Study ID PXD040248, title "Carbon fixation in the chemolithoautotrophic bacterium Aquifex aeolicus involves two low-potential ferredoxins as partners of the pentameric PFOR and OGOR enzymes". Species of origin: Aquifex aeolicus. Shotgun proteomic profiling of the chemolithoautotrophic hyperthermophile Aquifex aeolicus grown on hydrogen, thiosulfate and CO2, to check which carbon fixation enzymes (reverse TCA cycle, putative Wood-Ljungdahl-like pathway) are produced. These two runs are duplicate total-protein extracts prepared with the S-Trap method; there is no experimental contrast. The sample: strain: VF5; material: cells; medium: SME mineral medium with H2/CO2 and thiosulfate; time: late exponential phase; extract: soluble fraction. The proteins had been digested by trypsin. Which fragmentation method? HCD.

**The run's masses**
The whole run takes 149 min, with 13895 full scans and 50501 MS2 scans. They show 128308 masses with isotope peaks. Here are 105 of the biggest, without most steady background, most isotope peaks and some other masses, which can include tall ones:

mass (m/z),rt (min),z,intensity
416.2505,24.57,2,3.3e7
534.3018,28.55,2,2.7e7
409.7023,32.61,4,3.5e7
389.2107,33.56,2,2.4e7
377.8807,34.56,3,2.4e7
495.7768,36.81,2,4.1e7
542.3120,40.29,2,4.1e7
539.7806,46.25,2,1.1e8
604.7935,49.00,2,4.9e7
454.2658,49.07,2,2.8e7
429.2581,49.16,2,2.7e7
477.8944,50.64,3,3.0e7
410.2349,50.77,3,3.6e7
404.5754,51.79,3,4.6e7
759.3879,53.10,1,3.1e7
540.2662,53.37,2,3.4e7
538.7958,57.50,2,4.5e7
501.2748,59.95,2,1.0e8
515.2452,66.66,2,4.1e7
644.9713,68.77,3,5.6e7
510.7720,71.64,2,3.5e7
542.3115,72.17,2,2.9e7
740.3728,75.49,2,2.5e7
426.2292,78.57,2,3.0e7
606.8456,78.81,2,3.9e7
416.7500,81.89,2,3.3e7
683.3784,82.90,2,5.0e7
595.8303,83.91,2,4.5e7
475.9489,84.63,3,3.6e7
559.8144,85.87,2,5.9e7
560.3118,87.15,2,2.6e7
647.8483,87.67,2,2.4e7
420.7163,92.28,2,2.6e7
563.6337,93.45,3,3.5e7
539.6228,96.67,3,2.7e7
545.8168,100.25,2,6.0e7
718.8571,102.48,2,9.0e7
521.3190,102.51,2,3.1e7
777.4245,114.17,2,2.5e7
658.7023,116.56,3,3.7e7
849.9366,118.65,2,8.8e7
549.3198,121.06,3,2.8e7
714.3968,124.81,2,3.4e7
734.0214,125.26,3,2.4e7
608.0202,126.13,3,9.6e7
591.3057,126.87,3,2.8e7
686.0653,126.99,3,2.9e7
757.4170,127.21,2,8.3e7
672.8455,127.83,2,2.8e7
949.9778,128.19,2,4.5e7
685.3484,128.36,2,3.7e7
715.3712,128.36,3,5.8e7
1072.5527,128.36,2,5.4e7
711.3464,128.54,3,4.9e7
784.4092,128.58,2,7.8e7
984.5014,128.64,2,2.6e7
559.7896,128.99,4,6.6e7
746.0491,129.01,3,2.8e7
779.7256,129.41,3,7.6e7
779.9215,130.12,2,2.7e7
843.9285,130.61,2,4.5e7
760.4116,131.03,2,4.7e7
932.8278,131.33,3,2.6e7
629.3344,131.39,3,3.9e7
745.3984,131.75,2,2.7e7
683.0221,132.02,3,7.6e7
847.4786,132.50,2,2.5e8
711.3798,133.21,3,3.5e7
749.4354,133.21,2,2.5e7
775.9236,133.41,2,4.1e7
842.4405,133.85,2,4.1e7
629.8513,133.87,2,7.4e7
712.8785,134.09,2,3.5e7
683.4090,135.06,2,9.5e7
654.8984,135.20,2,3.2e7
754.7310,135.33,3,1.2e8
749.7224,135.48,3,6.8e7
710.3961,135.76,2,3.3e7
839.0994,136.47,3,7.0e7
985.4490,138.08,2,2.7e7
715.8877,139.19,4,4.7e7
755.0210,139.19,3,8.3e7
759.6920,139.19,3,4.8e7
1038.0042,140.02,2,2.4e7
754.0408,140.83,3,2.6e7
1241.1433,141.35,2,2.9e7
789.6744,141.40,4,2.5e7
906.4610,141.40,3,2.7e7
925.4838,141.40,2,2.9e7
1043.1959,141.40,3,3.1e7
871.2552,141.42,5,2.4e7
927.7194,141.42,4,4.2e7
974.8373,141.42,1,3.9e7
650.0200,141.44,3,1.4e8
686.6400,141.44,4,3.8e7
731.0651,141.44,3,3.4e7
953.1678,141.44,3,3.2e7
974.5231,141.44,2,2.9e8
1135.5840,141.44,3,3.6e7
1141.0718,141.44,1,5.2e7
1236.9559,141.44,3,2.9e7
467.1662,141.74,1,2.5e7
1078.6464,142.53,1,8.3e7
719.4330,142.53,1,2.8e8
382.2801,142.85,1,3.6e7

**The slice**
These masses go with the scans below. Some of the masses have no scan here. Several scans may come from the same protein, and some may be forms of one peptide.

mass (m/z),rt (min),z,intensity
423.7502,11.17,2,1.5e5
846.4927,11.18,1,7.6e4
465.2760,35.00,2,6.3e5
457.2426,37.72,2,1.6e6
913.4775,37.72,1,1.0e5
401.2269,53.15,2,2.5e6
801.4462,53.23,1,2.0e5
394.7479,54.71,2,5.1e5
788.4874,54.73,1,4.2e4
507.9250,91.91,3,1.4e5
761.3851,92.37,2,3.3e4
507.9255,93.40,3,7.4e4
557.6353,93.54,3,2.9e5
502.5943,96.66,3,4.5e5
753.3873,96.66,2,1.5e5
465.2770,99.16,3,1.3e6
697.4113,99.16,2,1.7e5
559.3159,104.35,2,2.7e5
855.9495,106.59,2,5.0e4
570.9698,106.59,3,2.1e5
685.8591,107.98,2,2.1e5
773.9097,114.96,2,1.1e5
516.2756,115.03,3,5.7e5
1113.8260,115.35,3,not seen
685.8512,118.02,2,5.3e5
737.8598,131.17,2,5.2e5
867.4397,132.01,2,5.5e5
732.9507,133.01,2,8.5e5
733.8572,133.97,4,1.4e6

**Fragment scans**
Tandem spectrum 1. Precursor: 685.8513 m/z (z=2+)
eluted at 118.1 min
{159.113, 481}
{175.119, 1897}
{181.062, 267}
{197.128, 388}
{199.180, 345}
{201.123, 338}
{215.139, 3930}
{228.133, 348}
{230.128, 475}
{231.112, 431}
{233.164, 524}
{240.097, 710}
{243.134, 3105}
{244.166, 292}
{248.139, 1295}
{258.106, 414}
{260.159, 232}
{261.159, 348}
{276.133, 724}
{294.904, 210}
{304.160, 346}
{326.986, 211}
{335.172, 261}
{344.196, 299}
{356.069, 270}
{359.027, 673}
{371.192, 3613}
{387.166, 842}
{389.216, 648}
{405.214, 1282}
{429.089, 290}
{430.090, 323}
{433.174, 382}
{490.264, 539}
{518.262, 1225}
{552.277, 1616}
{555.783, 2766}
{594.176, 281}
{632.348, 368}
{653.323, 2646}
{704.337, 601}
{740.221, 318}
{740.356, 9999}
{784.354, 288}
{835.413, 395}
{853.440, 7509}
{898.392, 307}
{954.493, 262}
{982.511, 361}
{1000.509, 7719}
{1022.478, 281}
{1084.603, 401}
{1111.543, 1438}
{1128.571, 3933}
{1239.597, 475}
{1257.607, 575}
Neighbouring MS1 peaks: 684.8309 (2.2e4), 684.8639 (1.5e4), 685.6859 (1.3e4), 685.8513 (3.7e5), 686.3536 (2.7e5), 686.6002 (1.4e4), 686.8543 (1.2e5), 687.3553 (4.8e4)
Labelled peaks: {"y1 +R": 175.119, "y2 +E": 304.160, "y3 +T": 405.214, "y4 +F": 552.277, "y5 +T": 653.323, "y6 +S": 740.356, "y7 +L": 853.440, "y8 +F": 1000.509, "y9 +Q": 1128.571, "y10 +E": 1257.607, "b2 +LE": 243.134, "b3 +Q": 371.192, "b4 +F": 518.262, "y9-NH3": 1111.543, "y9-H2O(2+)": 555.783, "y10-H2O": 1239.597, "a2": 215.139, "a4": 490.264, "LS internal": 201.123, "FL-CO internal": 233.164, "EQ-H2O internal": 240.097, "QF-CO internal": 248.139, "EQ internal": 258.106, "FL internal": 261.159, "QF internal": 276.133, "QFL internal": 389.216}
Top candidate: LEQFLSTFTER
Est. probability: 99%
From: Uncharacterized protein aq_1239 (aq_1239, O67284)

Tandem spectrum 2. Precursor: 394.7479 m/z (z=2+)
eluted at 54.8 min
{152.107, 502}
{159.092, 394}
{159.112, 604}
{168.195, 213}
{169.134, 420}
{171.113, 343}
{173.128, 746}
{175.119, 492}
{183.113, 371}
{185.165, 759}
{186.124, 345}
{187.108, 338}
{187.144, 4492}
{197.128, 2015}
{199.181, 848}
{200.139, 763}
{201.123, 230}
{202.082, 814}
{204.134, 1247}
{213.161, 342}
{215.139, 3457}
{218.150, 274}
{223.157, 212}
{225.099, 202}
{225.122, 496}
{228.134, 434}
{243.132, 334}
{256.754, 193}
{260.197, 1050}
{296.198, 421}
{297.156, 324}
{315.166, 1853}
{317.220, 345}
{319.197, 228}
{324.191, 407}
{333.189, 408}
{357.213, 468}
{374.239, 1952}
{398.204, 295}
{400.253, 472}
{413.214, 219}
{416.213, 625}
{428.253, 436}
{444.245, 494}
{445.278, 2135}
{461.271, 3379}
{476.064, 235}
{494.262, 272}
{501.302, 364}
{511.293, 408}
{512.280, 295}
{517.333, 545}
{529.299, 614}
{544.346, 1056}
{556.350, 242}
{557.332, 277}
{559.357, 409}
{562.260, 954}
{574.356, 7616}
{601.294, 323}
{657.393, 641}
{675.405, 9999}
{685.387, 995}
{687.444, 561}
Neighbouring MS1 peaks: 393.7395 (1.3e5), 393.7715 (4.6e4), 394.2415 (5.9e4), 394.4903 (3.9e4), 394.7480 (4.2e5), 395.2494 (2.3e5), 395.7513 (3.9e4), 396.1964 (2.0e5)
Labelled peaks: {"y2 +LK": 260.197, "y3 +N": 374.239, "y4 +S": 461.271, "y5 +L": 574.356, "y6 +T": 675.405, "b2 +IT": 215.139, "b5 +LSN": 529.299, "y3-NH3": 357.213, "y4-NH3": 444.245, "y5-H2O": 556.350, "y5-NH3": 557.332, "y6-H2O": 657.393, "b2-H2O": 197.128, "b5-H2O": 511.293, "a2": 187.144, "a5": 501.302, "LS-CO internal": 173.128, "LS-H2O internal": 183.113, "NL-CO internal": 200.139, "LS internal": 201.123, "SN internal": 202.082, "NL internal": 228.134, "LSN-H2O internal": 297.156, "LSN internal": 315.166, "TLSN internal": 416.213, "LSNL internal": 428.253}
Top candidate: ITLSNLK
Est. probability: 95%
From: Uncharacterized protein aq_1239 (aq_1239, O67284)

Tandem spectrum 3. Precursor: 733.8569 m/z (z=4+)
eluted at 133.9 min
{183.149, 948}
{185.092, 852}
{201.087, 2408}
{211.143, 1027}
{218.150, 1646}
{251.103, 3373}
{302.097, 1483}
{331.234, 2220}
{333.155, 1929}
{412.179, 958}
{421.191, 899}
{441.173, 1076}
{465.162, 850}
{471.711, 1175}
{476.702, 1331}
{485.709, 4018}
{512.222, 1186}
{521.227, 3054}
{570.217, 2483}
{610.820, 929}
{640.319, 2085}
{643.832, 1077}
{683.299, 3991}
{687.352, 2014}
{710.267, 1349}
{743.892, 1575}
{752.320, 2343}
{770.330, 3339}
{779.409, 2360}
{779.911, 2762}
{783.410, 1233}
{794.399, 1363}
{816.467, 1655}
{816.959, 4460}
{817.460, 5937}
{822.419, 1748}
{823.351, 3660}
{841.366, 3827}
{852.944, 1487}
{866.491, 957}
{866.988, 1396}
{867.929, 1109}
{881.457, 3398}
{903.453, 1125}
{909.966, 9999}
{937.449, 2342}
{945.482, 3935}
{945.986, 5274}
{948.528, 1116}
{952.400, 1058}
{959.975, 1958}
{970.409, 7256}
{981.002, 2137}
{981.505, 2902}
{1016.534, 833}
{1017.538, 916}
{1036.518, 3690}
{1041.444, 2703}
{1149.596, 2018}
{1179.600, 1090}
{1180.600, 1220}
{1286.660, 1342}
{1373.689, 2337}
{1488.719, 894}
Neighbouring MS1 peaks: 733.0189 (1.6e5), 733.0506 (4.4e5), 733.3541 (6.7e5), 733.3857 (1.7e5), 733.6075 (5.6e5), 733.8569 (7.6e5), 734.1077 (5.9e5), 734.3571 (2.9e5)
Labelled peaks: {"y2 +AK": 218.150, "y3 +L": 331.234, "y7": 822.419, "y8 +D": 937.449, "y9 +V": 1036.518, "y10 +I": 1149.596, "y11 +H": 1286.660, "y11(2+)": 643.832, "y12 +S": 1373.689, "y12(2+)": 687.352, "y13(2+) +I": 743.892, "y14(2+) +A": 779.409, "y15(2+) +F": 852.944, "y16(2+) +G": 881.457, "y17(2+) +G": 909.966, "y18(2+) +A": 945.482, "y19(2+) +A": 981.002, "b4": 441.173, "b5 +E": 570.217, "b6 +L": 683.299, "b7 +S": 770.330, "b8 +A": 841.366, "b8(2+)": 421.191, "b9 +E": 970.409, "b9(2+)": 485.709, "b10 +A": 1041.444, "b10(2+)": 521.227, "b7-H2O": 752.320, "b8-H2O": 823.351, "b8-H2O(2+)": 412.179, "b9-H2O": 952.400, "b9-H2O(2+)": 476.702, "b10-H2O(2+)": 512.222, "AE internal": 201.087, "AGGF internal": 333.155, "y14(2+) isotope": 779.911, "y18(2+) isotope": 945.986, "y19(2+) isotope": 981.505}
Top candidate: SSHEELSAEAAGGFAISHIVDC[Carbamidomethyl]TMVLAK selected as M+2
Est. probability: 99%
From: KaiC domain-containing protein (aq_204, O66582)

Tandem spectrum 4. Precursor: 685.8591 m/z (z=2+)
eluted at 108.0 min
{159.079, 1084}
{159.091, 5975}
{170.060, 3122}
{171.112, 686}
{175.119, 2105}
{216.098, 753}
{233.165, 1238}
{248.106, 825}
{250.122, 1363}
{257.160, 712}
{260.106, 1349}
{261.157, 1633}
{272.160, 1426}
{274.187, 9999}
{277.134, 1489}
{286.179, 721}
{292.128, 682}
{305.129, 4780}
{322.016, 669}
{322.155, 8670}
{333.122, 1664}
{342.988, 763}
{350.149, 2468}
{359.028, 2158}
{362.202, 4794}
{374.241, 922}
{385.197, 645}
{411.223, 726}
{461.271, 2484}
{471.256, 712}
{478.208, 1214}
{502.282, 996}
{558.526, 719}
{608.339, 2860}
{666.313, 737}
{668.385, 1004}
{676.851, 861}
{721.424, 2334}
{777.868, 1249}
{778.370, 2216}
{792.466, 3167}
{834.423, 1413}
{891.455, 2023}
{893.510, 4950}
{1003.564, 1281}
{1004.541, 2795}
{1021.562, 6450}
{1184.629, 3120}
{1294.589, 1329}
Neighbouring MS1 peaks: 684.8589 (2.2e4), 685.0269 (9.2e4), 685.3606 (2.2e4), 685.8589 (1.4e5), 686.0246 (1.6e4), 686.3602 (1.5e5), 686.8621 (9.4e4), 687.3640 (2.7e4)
Labelled peaks: {"y3 +SQK": 362.202, "y4 +V": 461.271, "y5 +F": 608.339, "y6 +L": 721.424, "y7 +A": 792.466, "y8 +T": 893.510, "y9 +Q": 1021.562, "y10 +Y": 1184.629, "b2 +WY": 350.149, "b3 +Q": 478.208, "y2-H2O": 257.160, "y9-H2O": 1003.564, "y9-NH3": 1004.541, "y9-H2O(2+)": 502.282, "a2": 322.155, "prec-H2O(2+)": 676.851, "SQ internal": 216.098, "LF-CO internal": 233.165, "LF internal": 261.157, "YQ internal": 292.128, "imm W": 159.091}
Top candidate: WYQTALFVSQK
Est. probability: 98%
From: KaiC domain-containing protein (aq_204, O66582)

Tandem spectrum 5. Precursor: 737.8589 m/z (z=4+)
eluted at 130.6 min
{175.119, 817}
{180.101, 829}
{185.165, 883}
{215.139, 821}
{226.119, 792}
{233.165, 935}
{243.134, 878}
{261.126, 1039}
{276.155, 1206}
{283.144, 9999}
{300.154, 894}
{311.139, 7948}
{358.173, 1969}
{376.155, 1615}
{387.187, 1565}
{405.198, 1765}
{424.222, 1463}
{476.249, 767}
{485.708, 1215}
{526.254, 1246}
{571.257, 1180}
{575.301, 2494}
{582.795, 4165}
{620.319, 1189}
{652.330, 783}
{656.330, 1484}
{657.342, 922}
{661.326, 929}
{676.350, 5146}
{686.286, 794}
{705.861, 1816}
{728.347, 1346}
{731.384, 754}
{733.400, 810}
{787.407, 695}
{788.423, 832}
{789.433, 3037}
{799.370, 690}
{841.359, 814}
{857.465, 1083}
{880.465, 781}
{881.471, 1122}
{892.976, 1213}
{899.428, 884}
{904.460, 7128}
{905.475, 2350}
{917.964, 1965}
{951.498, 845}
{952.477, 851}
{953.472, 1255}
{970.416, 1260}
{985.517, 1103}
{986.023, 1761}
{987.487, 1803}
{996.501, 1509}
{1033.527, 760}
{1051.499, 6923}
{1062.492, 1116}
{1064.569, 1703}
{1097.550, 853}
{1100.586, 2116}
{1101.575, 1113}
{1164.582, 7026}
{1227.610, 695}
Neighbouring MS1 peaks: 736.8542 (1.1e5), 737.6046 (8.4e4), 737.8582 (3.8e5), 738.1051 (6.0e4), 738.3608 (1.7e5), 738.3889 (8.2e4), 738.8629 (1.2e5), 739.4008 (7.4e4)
Labelled peaks: no ion series assigned
Top candidate: none found

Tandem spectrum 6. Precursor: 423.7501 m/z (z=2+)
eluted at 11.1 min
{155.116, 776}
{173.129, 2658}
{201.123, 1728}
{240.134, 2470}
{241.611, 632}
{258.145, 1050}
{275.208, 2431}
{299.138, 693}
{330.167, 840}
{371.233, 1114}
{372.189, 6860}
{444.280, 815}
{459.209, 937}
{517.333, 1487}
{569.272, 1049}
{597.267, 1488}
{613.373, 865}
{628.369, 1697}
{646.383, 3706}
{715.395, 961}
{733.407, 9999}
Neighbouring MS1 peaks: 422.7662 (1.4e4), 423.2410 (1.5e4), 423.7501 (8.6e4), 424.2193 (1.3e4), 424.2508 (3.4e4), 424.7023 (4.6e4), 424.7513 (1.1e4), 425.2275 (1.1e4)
Labelled peaks: {"y2 +KK": 275.208, "y4 +EL": 517.333, "y5 +E": 646.383, "y6 +S": 733.407, "b2 +LS": 201.123, "b3 +E": 330.167, "b4 +E": 459.209, "y5-H2O": 628.369, "y6-H2O": 715.395, "a2": 173.129}
Top candidate: LSEELKK
Est. probability: 98%
From: Uncharacterized protein aq_1239 (aq_1239, O67284)

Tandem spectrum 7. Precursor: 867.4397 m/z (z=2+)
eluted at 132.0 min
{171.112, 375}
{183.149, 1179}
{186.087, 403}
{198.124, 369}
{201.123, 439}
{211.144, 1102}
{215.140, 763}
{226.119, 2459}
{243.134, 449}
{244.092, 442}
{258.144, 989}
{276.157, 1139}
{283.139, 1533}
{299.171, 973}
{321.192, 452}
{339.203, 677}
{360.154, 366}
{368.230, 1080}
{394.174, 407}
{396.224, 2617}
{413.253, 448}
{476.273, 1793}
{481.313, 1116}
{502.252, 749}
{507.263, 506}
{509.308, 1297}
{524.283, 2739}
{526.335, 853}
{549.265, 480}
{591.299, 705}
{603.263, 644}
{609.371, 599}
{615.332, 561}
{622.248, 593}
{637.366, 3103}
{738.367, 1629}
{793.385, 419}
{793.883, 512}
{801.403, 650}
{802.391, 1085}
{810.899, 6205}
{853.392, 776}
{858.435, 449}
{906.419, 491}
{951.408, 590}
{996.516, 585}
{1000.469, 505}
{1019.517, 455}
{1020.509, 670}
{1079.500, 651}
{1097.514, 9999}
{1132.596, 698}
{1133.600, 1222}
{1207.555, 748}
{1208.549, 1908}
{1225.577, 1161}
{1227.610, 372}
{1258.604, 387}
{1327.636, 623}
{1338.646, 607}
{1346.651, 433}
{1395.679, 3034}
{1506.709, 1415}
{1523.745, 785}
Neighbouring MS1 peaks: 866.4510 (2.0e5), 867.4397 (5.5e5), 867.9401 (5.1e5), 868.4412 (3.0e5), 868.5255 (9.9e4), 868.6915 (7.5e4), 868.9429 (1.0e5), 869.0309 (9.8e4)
Labelled peaks: {"y2 +EK": 276.157, "y4 +SL": 476.273, "y5 +D": 591.299, "y6 +F": 738.367, "y7 +D": 853.392, "y8 +F": 1000.469, "y9 +P": 1097.514, "y9(2+)": 549.265, "y10 +Q": 1225.577, "y11 +L": 1338.646, "y12 +G": 1395.679, "y13 +Q": 1523.745, "y14(2+) +P": 810.899, "b2 +IP": 211.144, "b3 +Q": 339.203, "b4 +G": 396.224, "b5 +L": 509.308, "b6 +Q": 637.366, "b9 +PFD": 996.516, "b11 +FD": 1258.604, "y2-H2O": 258.144, "y9-H2O": 1079.500, "y10-H2O": 1207.555, "y10-NH3": 1208.549, "y13-NH3": 1506.709, "y14-NH3(2+)": 802.391, "b3-H2O": 321.192, "b12-H2O": 1327.636, "a2": 183.149, "a4": 368.230, "a5": 481.313, "a6": 609.371, "prec-H2O(2+)": 858.435, "GL internal": 171.112, "QG internal": 186.087, "PQ-CO internal": 198.124, "SL internal": 201.123, "LE-CO internal": 215.140, "PQ internal": 226.119, "LE internal": 243.134, "PQG internal": 283.139, "QGL internal": 299.171, "PFD internal": 360.154, "PQGLQ internal": 524.283, "PFDFD internal": 622.248}
Top candidate: IPQGLQPFDFDSLEK
Est. probability: 99%
From: Uncharacterized protein aq_1239 (aq_1239, O67284)

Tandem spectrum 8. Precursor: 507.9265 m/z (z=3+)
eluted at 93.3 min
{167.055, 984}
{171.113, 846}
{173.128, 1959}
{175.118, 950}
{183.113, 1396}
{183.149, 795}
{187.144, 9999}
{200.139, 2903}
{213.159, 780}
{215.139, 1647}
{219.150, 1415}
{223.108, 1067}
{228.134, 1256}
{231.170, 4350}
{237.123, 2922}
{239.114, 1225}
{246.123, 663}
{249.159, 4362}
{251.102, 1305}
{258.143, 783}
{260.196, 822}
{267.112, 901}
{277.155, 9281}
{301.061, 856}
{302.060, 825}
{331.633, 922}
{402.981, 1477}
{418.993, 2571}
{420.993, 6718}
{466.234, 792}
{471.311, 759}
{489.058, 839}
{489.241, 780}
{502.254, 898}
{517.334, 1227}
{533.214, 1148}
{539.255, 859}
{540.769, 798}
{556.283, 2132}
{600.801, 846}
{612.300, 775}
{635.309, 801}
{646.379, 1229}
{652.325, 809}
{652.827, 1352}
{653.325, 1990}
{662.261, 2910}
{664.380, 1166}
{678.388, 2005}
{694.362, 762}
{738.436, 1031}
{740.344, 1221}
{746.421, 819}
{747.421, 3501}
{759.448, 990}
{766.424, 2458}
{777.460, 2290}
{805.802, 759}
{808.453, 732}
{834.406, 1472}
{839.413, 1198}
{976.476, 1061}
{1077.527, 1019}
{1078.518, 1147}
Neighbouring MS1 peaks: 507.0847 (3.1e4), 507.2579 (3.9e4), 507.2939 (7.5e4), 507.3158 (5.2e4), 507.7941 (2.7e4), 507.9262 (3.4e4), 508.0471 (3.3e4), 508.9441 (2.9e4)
Labelled peaks: {"y5": 517.334, "y6 +E": 646.379, "y7 +T": 747.421, "b2 +TH": 239.114, "b4 +FM[Oxidation]": 533.214, "b4(2+)": 267.112, "b5 +E": 662.261, "b5(2+)": 331.633, "prec-NH3(3+)": 502.254}
Top candidate: THFM[Oxidation]EITETGLVK
Est. probability: 90%
From: KaiC domain-containing protein (aq_204, O66582)

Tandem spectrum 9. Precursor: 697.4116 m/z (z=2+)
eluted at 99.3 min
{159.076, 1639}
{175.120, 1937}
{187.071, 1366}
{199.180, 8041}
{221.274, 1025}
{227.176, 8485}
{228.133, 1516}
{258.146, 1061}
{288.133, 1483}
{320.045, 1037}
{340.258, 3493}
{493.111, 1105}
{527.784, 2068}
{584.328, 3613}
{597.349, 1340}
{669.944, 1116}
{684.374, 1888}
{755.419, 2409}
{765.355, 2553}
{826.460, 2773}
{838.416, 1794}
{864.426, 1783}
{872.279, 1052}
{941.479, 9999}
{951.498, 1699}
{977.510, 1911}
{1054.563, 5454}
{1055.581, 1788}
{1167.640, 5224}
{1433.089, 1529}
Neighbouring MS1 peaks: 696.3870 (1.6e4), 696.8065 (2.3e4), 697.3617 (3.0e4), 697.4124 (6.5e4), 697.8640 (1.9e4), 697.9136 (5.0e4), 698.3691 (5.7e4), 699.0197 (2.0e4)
Labelled peaks: {"y1 +R": 175.120, "y5": 597.349, "y6 +S": 684.374, "y7 +A": 755.419, "y8 +A": 826.460, "y9 +D": 941.479, "y10 +I": 1054.563, "y10(2+)": 527.784, "y11 +L": 1167.640, "y11(2+)": 584.328, "b2 +II": 227.176, "b3 +L": 340.258, "a2": 199.180, "AS internal": 159.076, "DA internal": 187.071}
Top candidate: IILIDAASHATLR
Est. probability: 99%
From: KaiC domain-containing protein (aq_204, O66582)

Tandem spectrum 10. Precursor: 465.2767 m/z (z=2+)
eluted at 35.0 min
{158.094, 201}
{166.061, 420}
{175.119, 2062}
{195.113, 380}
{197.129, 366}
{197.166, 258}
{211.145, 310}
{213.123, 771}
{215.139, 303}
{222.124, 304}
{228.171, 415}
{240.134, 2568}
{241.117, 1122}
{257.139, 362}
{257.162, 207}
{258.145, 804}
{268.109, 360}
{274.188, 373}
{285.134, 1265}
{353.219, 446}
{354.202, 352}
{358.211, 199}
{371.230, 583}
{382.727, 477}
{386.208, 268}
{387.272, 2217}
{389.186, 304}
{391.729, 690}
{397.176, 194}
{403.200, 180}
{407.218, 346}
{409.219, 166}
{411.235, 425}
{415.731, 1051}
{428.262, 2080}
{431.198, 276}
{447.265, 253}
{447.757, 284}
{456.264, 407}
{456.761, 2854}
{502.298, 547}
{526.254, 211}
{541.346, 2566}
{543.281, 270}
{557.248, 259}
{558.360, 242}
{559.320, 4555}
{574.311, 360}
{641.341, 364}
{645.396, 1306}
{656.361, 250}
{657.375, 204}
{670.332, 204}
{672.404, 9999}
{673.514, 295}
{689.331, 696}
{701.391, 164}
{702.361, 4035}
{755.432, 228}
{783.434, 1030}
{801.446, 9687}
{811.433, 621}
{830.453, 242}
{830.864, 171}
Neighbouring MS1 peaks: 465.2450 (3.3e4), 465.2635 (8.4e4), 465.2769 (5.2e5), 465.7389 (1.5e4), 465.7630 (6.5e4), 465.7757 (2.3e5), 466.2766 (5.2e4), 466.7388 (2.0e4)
Labelled peaks: {"y1 +R": 175.119, "y2 +V": 274.188, "y3 +I": 387.272, "y4 +D": 502.298, "y5 +G": 559.320, "y6 +I": 672.404, "y7 +E": 801.446, "b2 +KE": 258.145, "b3 +I": 371.230, "b5 +GD": 543.281, "b6 +I": 656.361, "b7 +V": 755.432, "y1-NH3": 158.094, "y2-NH3": 257.162, "y7-H2O": 783.434, "b2-H2O": 240.134, "b2-NH3": 241.117, "b3-H2O": 353.219, "b3-NH3": 354.202, "b5-NH3": 526.254, "prec-NH3(2+)": 456.761}
Top candidate: KEIGDIVR
Est. probability: 90%
From: KaiC domain-containing protein (aq_204, O66582)

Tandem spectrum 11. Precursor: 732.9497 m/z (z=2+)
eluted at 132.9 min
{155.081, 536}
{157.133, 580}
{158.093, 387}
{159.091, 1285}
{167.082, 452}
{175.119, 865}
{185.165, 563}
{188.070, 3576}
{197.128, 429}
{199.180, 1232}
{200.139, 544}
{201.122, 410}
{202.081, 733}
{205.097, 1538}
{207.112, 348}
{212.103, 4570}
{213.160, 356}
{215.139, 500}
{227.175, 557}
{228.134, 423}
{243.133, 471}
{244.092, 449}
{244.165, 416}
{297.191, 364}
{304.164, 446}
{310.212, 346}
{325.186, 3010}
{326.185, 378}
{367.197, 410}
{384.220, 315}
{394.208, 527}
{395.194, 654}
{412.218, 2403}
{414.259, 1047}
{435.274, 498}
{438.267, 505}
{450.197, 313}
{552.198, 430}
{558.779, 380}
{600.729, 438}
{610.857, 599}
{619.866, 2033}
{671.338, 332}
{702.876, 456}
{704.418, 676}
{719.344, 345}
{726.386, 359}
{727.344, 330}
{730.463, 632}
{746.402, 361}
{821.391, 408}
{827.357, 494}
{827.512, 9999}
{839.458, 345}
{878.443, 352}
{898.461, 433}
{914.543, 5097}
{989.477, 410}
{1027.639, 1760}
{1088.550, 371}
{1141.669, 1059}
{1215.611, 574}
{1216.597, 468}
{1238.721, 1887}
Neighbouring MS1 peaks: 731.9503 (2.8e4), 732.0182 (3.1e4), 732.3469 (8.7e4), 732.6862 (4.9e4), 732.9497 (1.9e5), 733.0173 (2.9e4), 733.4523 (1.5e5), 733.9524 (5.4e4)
Labelled peaks: {"y1 +R": 175.119, "y3 +FI": 435.274, "y6 +PVV": 730.463, "y7 +P": 827.512, "y7(2+)": 414.259, "y8 +S": 914.543, "y9 +L": 1027.639, "y10 +N": 1141.669, "y11 +P": 1238.721, "y11(2+)": 619.866, "b2 +IL": 227.175, "b4 +PN": 438.267, "y1-NH3": 158.093, "y11-H2O(2+)": 610.857, "a2": 199.180, "PV internal": 197.128, "NL-CO internal": 200.139, "LS internal": 201.122, "PN internal": 212.103, "NL internal": 228.134, "LPN internal": 325.186, "PNLS internal": 412.218}
Top candidate: ILPNLSPPVVFIR
Est. probability: 99%
From: Uncharacterized protein aq_1239 (aq_1239, O67284)

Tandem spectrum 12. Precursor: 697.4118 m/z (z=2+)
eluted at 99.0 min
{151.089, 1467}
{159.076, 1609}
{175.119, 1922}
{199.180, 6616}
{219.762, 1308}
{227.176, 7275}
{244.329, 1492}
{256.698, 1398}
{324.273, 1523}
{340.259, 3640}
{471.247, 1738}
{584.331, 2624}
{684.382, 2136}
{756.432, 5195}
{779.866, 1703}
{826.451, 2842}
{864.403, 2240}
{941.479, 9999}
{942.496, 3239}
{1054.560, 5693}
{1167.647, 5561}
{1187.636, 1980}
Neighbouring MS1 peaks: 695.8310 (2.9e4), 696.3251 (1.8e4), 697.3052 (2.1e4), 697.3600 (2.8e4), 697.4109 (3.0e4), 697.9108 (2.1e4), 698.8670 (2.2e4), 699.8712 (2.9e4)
The same precursor as scan 9 and at about the same time. The peaks in common include that scan's b3, y1, y6, y8, y9, y10, y11 and y11(2+).
Labelled peaks: {"y1 +R": 175.119, "y6": 684.382, "y8 +AA": 826.451, "y9 +D": 941.479, "y9(2+)": 471.247, "y10 +I": 1054.560, "y11 +L": 1167.647, "y11(2+)": 584.331, "b2 +II": 227.176, "b3 +L": 340.259, "a2": 199.180, "AS internal": 159.076}
Top candidate: IILIDAASHATLR
Est. probability: 99%
From: KaiC domain-containing protein (aq_204, O66582)

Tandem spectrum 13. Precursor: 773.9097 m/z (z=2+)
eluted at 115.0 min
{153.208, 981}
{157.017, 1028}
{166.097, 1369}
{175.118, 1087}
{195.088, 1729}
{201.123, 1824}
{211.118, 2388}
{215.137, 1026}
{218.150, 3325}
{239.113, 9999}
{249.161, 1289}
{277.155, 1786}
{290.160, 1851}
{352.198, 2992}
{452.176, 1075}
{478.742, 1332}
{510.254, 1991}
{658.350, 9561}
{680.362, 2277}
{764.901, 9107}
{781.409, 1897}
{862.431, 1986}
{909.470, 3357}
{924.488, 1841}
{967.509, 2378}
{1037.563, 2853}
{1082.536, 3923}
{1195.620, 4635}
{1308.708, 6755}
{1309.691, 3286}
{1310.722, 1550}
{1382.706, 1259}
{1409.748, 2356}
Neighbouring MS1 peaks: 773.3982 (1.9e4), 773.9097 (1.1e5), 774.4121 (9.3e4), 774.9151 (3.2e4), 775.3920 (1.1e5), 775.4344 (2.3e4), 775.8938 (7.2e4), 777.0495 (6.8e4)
Labelled peaks: {"y2 +AK": 218.150, "y4 +YE": 510.254, "y6 +GL": 680.362, "y7 +T": 781.409, "y9 +SV": 967.509, "y10 +D": 1082.536, "y11 +I": 1195.620, "y12 +I": 1308.708, "y13 +T": 1409.748, "b2 +HT": 239.113, "b3 +I": 352.198, "b10": 1037.563, "y2-NH3": 201.123, "b13-H2O": 1382.706, "a2": 211.118, "prec-H2O(2+)": 764.901, "TI internal": 215.137, "LY-CO internal": 249.161, "LY internal": 277.155}
Top candidate: HTIIDSVTGLYEAK
Est. probability: 99%
From: KaiC domain-containing protein (aq_204, O66582)

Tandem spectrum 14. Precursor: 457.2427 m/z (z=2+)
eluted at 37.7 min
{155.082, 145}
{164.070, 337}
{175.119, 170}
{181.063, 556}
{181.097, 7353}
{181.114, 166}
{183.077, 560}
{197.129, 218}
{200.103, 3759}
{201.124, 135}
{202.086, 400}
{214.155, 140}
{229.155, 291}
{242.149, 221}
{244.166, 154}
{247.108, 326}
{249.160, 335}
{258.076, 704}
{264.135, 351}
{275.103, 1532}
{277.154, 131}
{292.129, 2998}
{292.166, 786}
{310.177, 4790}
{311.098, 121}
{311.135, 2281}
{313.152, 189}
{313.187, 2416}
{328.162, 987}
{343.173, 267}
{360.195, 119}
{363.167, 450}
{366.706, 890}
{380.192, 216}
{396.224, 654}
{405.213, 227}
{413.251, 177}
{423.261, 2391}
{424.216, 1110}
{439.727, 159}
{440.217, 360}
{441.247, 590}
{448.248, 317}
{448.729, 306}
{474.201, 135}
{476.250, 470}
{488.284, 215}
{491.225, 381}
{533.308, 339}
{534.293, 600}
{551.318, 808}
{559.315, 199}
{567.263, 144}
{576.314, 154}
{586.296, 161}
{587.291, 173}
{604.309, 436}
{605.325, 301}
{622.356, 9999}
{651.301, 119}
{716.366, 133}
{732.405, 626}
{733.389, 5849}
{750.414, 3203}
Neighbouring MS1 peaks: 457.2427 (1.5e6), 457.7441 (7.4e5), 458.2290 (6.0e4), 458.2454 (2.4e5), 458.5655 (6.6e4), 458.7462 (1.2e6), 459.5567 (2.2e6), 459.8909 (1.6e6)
Labelled peaks: {"y2 +YK": 310.177, "y3 +I": 423.261, "y4 +Q": 551.318, "y5 +A": 622.356, "y6 +Q": 750.414, "b2 +YQ": 292.129, "b3 +A": 363.167, "b4 +Q": 491.225, "b5 +I": 604.309, "y2-H2O": 292.166, "y4-H2O": 533.308, "y4-NH3": 534.293, "y5-NH3": 605.325, "y6-NH3": 733.389, "b2-NH3": 275.103, "b4-NH3": 474.201, "b5-H2O": 586.296, "a2": 264.135, "a5": 576.314, "prec-NH3(2+)": 448.729, "QA internal": 200.103, "QI-CO internal": 214.155, "QI internal": 242.149, "IY-CO internal": 249.160, "IY internal": 277.154, "AQI internal": 313.187, "QAQ internal": 328.162, "QIY internal": 405.213, "QAQI internal": 441.247, "AQIY internal": 476.250}
Top candidate: YQAQIYK
Est. probability: 99%
From: KaiC domain-containing protein (aq_204, O66582)

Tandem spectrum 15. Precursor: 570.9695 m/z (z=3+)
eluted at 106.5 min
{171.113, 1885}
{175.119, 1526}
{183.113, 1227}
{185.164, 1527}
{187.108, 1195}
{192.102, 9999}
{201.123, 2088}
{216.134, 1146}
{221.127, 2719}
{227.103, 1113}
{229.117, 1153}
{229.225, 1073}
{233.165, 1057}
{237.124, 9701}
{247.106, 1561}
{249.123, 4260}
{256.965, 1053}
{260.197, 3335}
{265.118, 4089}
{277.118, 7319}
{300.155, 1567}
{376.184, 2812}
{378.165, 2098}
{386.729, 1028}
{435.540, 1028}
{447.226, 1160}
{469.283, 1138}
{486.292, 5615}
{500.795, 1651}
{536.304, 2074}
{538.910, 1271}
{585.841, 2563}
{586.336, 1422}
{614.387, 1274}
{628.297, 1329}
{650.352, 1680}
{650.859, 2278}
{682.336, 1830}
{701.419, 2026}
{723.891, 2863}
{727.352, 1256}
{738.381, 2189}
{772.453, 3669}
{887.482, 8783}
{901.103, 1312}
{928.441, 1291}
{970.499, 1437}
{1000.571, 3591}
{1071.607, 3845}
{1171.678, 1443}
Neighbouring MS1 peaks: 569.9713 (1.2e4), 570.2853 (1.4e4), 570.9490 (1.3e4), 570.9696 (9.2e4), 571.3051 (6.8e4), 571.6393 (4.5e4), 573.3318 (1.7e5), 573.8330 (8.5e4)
Labelled peaks: {"y2 +IK": 260.197, "y4 +PE": 486.292, "y5 +K": 614.387, "y6 +S": 701.419, "y7 +A": 772.453, "y7(2+)": 386.729, "y8 +D": 887.482, "y9 +L": 1000.571, "y9(2+)": 500.795, "y10 +A": 1071.607, "y10(2+)": 536.304, "y11(2+) +V": 585.841, "y12(2+) +E": 650.352, "y13(2+) +F": 723.891, "b2 +YT": 265.118, "b2-H2O": 247.106, "a2": 237.124, "VA internal": 171.113, "EV-CO internal": 201.123, "SK internal": 216.134, "TF-CO internal": 221.127, "PE internal": 227.103, "EV internal": 229.117, "TF internal": 249.123, "FE internal": 277.118, "EVA internal": 300.155, "FEV internal": 376.184, "TFE internal": 378.165, "FEVA internal": 447.226, "y12(2+) isotope": 650.859}
Top candidate: YTFEVALDASKPEIK
Est. probability: 99%
From: Large ribosomal subunit protein uL23 (rplW, O66433)

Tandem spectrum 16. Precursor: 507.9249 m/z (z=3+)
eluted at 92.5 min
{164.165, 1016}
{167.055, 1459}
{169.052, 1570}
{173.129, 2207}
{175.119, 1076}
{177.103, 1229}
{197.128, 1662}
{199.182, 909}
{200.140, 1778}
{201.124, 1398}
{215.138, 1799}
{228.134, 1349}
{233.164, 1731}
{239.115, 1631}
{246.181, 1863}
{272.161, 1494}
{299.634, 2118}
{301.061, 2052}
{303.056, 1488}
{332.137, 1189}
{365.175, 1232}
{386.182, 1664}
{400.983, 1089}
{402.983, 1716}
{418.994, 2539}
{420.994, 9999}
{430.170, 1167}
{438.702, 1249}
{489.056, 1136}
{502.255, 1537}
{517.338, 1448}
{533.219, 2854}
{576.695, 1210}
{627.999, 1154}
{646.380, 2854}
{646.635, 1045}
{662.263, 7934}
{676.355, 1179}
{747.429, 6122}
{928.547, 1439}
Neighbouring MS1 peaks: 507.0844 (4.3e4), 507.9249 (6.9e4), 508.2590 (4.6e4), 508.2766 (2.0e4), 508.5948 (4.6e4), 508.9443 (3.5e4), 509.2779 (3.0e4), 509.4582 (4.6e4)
The same precursor as scan 8. The peaks in common include scan 8's b2, b4, b5, y5, y6 and y7.
Labelled peaks: {"y2 +VK": 246.181, "y5 +TGL": 517.338, "y6 +E": 646.380, "y7 +T": 747.429, "b2 +TH": 239.115, "b3 +F": 386.182, "b4 +M[Oxidation]": 533.219, "b5 +E": 662.263, "b7(2+) +IT": 438.702, "prec-NH3(3+)": 502.255, "TGL internal": 272.161}
Top candidate: THFM[Oxidation]EITETGLVK
Est. probability: 99%
From: KaiC domain-containing protein (aq_204, O66582)

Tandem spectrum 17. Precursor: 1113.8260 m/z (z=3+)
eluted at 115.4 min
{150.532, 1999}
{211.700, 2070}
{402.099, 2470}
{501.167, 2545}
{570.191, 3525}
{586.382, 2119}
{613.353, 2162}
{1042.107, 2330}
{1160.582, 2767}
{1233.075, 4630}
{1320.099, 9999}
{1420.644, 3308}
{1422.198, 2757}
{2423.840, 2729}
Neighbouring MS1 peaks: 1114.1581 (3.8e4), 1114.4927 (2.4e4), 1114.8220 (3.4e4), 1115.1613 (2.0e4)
Labelled peaks: no ion series assigned
Top candidate: no reliable match

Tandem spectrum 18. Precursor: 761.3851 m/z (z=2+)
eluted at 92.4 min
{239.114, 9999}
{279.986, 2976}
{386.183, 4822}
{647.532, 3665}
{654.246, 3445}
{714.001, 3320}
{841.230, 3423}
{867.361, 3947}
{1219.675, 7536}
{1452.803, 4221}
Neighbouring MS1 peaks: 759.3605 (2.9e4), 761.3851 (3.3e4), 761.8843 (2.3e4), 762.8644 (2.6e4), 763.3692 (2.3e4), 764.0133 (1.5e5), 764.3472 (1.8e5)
Labelled peaks: {"b2 +TH": 239.114, "b3 +F": 386.183}
Top candidate: THFM[Oxidation]EITETGLVK
Est. probability: 60%
From: KaiC domain-containing protein (aq_204, O66582), if the peptide is right

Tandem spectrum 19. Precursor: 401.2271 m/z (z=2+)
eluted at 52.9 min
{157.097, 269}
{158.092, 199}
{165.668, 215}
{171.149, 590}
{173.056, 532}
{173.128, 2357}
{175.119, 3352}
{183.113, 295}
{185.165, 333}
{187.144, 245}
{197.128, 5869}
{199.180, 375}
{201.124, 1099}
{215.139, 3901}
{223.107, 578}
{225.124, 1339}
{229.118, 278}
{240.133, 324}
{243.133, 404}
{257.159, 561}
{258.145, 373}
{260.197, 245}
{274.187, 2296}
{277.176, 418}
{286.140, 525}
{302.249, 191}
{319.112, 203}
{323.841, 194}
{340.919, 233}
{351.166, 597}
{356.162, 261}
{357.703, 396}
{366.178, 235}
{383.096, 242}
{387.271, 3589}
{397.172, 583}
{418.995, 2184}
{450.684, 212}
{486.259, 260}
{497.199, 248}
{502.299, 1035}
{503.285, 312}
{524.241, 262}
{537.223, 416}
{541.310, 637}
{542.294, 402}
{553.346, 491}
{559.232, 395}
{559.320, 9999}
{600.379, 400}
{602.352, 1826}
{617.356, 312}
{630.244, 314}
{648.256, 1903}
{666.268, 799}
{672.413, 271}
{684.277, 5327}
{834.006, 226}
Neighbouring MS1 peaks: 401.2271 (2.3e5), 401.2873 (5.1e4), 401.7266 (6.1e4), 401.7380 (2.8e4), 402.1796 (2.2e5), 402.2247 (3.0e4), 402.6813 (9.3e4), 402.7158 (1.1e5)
Relative to scan 10, the neutral mass is about 128.10 Da lighter. Recurring here: scan 10's y1, y2, y3, y4 and y5. Moved by the same mass: that scan's b3 to 243.133 (b2 here).
Labelled peaks: {"y1 +R": 175.119, "y2 +V": 274.187, "y3 +I": 387.271, "y4 +D": 502.299, "y5 +G": 559.320, "b2 +EI": 243.133, "y1-NH3": 158.092, "y2-NH3": 257.159, "y5-H2O": 541.310, "y5-NH3": 542.294, "b2-H2O": 225.124, "b4-H2O": 397.172, "a2": 215.139, "GD internal": 173.056, "DI-CO internal": 201.124, "DI internal": 229.118, "IGD internal": 286.140}
Top candidate: EIGDIVR
Est. probability: 99%
From: KaiC domain-containing protein (aq_204, O66582)

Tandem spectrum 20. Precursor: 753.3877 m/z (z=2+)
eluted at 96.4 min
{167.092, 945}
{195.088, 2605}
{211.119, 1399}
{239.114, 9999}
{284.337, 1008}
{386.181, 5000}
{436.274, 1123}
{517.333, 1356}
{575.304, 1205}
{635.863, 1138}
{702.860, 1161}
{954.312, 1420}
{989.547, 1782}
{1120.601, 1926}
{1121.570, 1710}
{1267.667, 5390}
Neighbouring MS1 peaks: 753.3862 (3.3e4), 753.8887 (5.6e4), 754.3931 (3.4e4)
Compared with scan 16, this peptide measures about 15.99 Da lighter. Shared peaks include scan 16's b2, b3 and y5.
Labelled peaks: {"y5": 517.333, "y9": 989.547, "y10 +M": 1120.601, "y11 +F": 1267.667, "y12(2+) +H": 702.860, "b2 +TH": 239.114, "b3 +F": 386.181, "a2": 211.119}
Top candidate: THFMEITETGLVK
Est. probability: 90%
From: KaiC domain-containing protein (aq_204, O66582)

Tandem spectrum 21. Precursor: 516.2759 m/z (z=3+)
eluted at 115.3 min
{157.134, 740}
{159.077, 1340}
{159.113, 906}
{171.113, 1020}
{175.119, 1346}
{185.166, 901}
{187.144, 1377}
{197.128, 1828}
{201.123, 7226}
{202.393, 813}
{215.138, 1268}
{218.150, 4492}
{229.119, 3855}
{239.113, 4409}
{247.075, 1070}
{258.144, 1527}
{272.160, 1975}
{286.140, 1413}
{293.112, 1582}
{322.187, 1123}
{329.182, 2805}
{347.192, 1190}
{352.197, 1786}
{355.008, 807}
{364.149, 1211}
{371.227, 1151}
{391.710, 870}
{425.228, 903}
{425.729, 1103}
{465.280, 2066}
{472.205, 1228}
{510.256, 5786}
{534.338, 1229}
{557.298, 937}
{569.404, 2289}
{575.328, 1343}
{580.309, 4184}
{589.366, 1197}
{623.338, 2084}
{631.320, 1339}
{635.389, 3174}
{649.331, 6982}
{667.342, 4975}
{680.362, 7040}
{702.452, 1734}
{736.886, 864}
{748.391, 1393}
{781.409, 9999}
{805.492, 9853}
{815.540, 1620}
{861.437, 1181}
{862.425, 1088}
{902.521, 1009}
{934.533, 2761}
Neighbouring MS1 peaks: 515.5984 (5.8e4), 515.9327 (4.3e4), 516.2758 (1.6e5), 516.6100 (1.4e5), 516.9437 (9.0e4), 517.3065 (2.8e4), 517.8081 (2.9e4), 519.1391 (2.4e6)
Same neutral mass as scan 13, in a different charge state and at about the same time. Recurring here: that scan's b2, b3, y2, y4, y6 and y7.
Labelled peaks: {"y2 +AK": 218.150, "y3 +E": 347.192, "y4 +Y": 510.256, "y5 +L": 623.338, "y6 +G": 680.362, "y7 +T": 781.409, "b2 +HT": 239.113, "b3 +I": 352.197, "b4 +I": 465.280, "b5 +D": 580.309, "b6 +S": 667.342, "y2-NH3": 201.123, "y3-H2O": 329.182, "b6-H2O": 649.331, "b7-H2O": 748.391, "b8-H2O(2+)": 425.228, "TG internal": 159.077, "GL internal": 171.113, "TI-CO internal": 187.144, "TI-H2O internal": 197.128, "TI internal": 215.138, "ID internal": 229.119, "VTG internal": 258.144, "TGL internal": 272.160, "YE internal": 293.112, "YEA internal": 364.149, "VTGL internal": 371.227}
Top candidate: HTIIDSVTGLYEAK
Est. probability: 99%
From: KaiC domain-containing protein (aq_204, O66582)

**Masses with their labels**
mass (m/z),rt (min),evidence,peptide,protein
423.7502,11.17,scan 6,LSEELKK,aq_1239
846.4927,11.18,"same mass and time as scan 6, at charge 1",LSEELKK,aq_1239
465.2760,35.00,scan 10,KEIGDIVR,KaiC domain-containing protein (O66582)
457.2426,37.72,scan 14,YQAQIYK,KaiC domain-containing protein (O66582)
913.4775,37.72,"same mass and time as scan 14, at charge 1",YQAQIYK,KaiC domain-containing protein (O66582)
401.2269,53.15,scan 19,EIGDIVR,KaiC domain-containing protein (O66582)
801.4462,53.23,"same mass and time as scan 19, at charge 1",EIGDIVR,KaiC domain-containing protein (O66582)
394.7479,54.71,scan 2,ITLSNLK,aq_1239
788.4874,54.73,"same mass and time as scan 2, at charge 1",ITLSNLK,aq_1239
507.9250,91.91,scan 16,THFM[Oxidation]EITETGLVK,KaiC domain-containing protein (O66582)
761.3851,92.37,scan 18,THFM[Oxidation]EITETGLVK (uncertain),"KaiC domain-containing protein (O66582), if the peptide is right"
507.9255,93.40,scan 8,THFM[Oxidation]EITETGLVK,KaiC domain-containing protein (O66582)
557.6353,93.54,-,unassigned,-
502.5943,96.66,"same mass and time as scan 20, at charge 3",THFMEITETGLVK,KaiC domain-containing protein (O66582)
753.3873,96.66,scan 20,THFMEITETGLVK,KaiC domain-containing protein (O66582)
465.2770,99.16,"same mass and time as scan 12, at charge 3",IILIDAASHATLR,KaiC domain-containing protein (O66582)
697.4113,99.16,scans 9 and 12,IILIDAASHATLR,KaiC domain-containing protein (O66582)
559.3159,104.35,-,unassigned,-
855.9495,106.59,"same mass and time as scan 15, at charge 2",YTFEVALDASKPEIK,rplW
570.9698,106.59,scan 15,YTFEVALDASKPEIK,rplW
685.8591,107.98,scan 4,WYQTALFVSQK,KaiC domain-containing protein (O66582)
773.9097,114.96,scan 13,HTIIDSVTGLYEAK,KaiC domain-containing protein (O66582)
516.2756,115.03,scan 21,HTIIDSVTGLYEAK,KaiC domain-containing protein (O66582)
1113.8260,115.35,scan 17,unassigned,-
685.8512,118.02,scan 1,LEQFLSTFTER,aq_1239
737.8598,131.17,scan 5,unassigned,-
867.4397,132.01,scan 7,IPQGLQPFDFDSLEK,aq_1239
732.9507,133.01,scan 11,ILPNLSPPVVFIR,aq_1239
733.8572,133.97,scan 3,SSHEELSAEAAGGFAISHIVDC[Carbamidomethyl]TMVLAK selected as M+2,KaiC domain-containing protein (O66582)

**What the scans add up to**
- Scans 1, 2, 6, 7 and 11: 5 peptides of Uncharacterized protein aq_1239 (aq_1239, O67284). These scans cover residues 26-40, 49-73 and 87-99 of its 111 residues.
- Scans 3, 4, 8, 9, 10, 12, 13, 14, 16, 19, 20 and 21: 8 peptides of KaiC domain-containing protein (aq_204, O66582). These scans cover residues 135-147, 168-181, 199-209, 211-238, 245-259 and 275-287 of its 293 residues. Scan 18 may belong here too.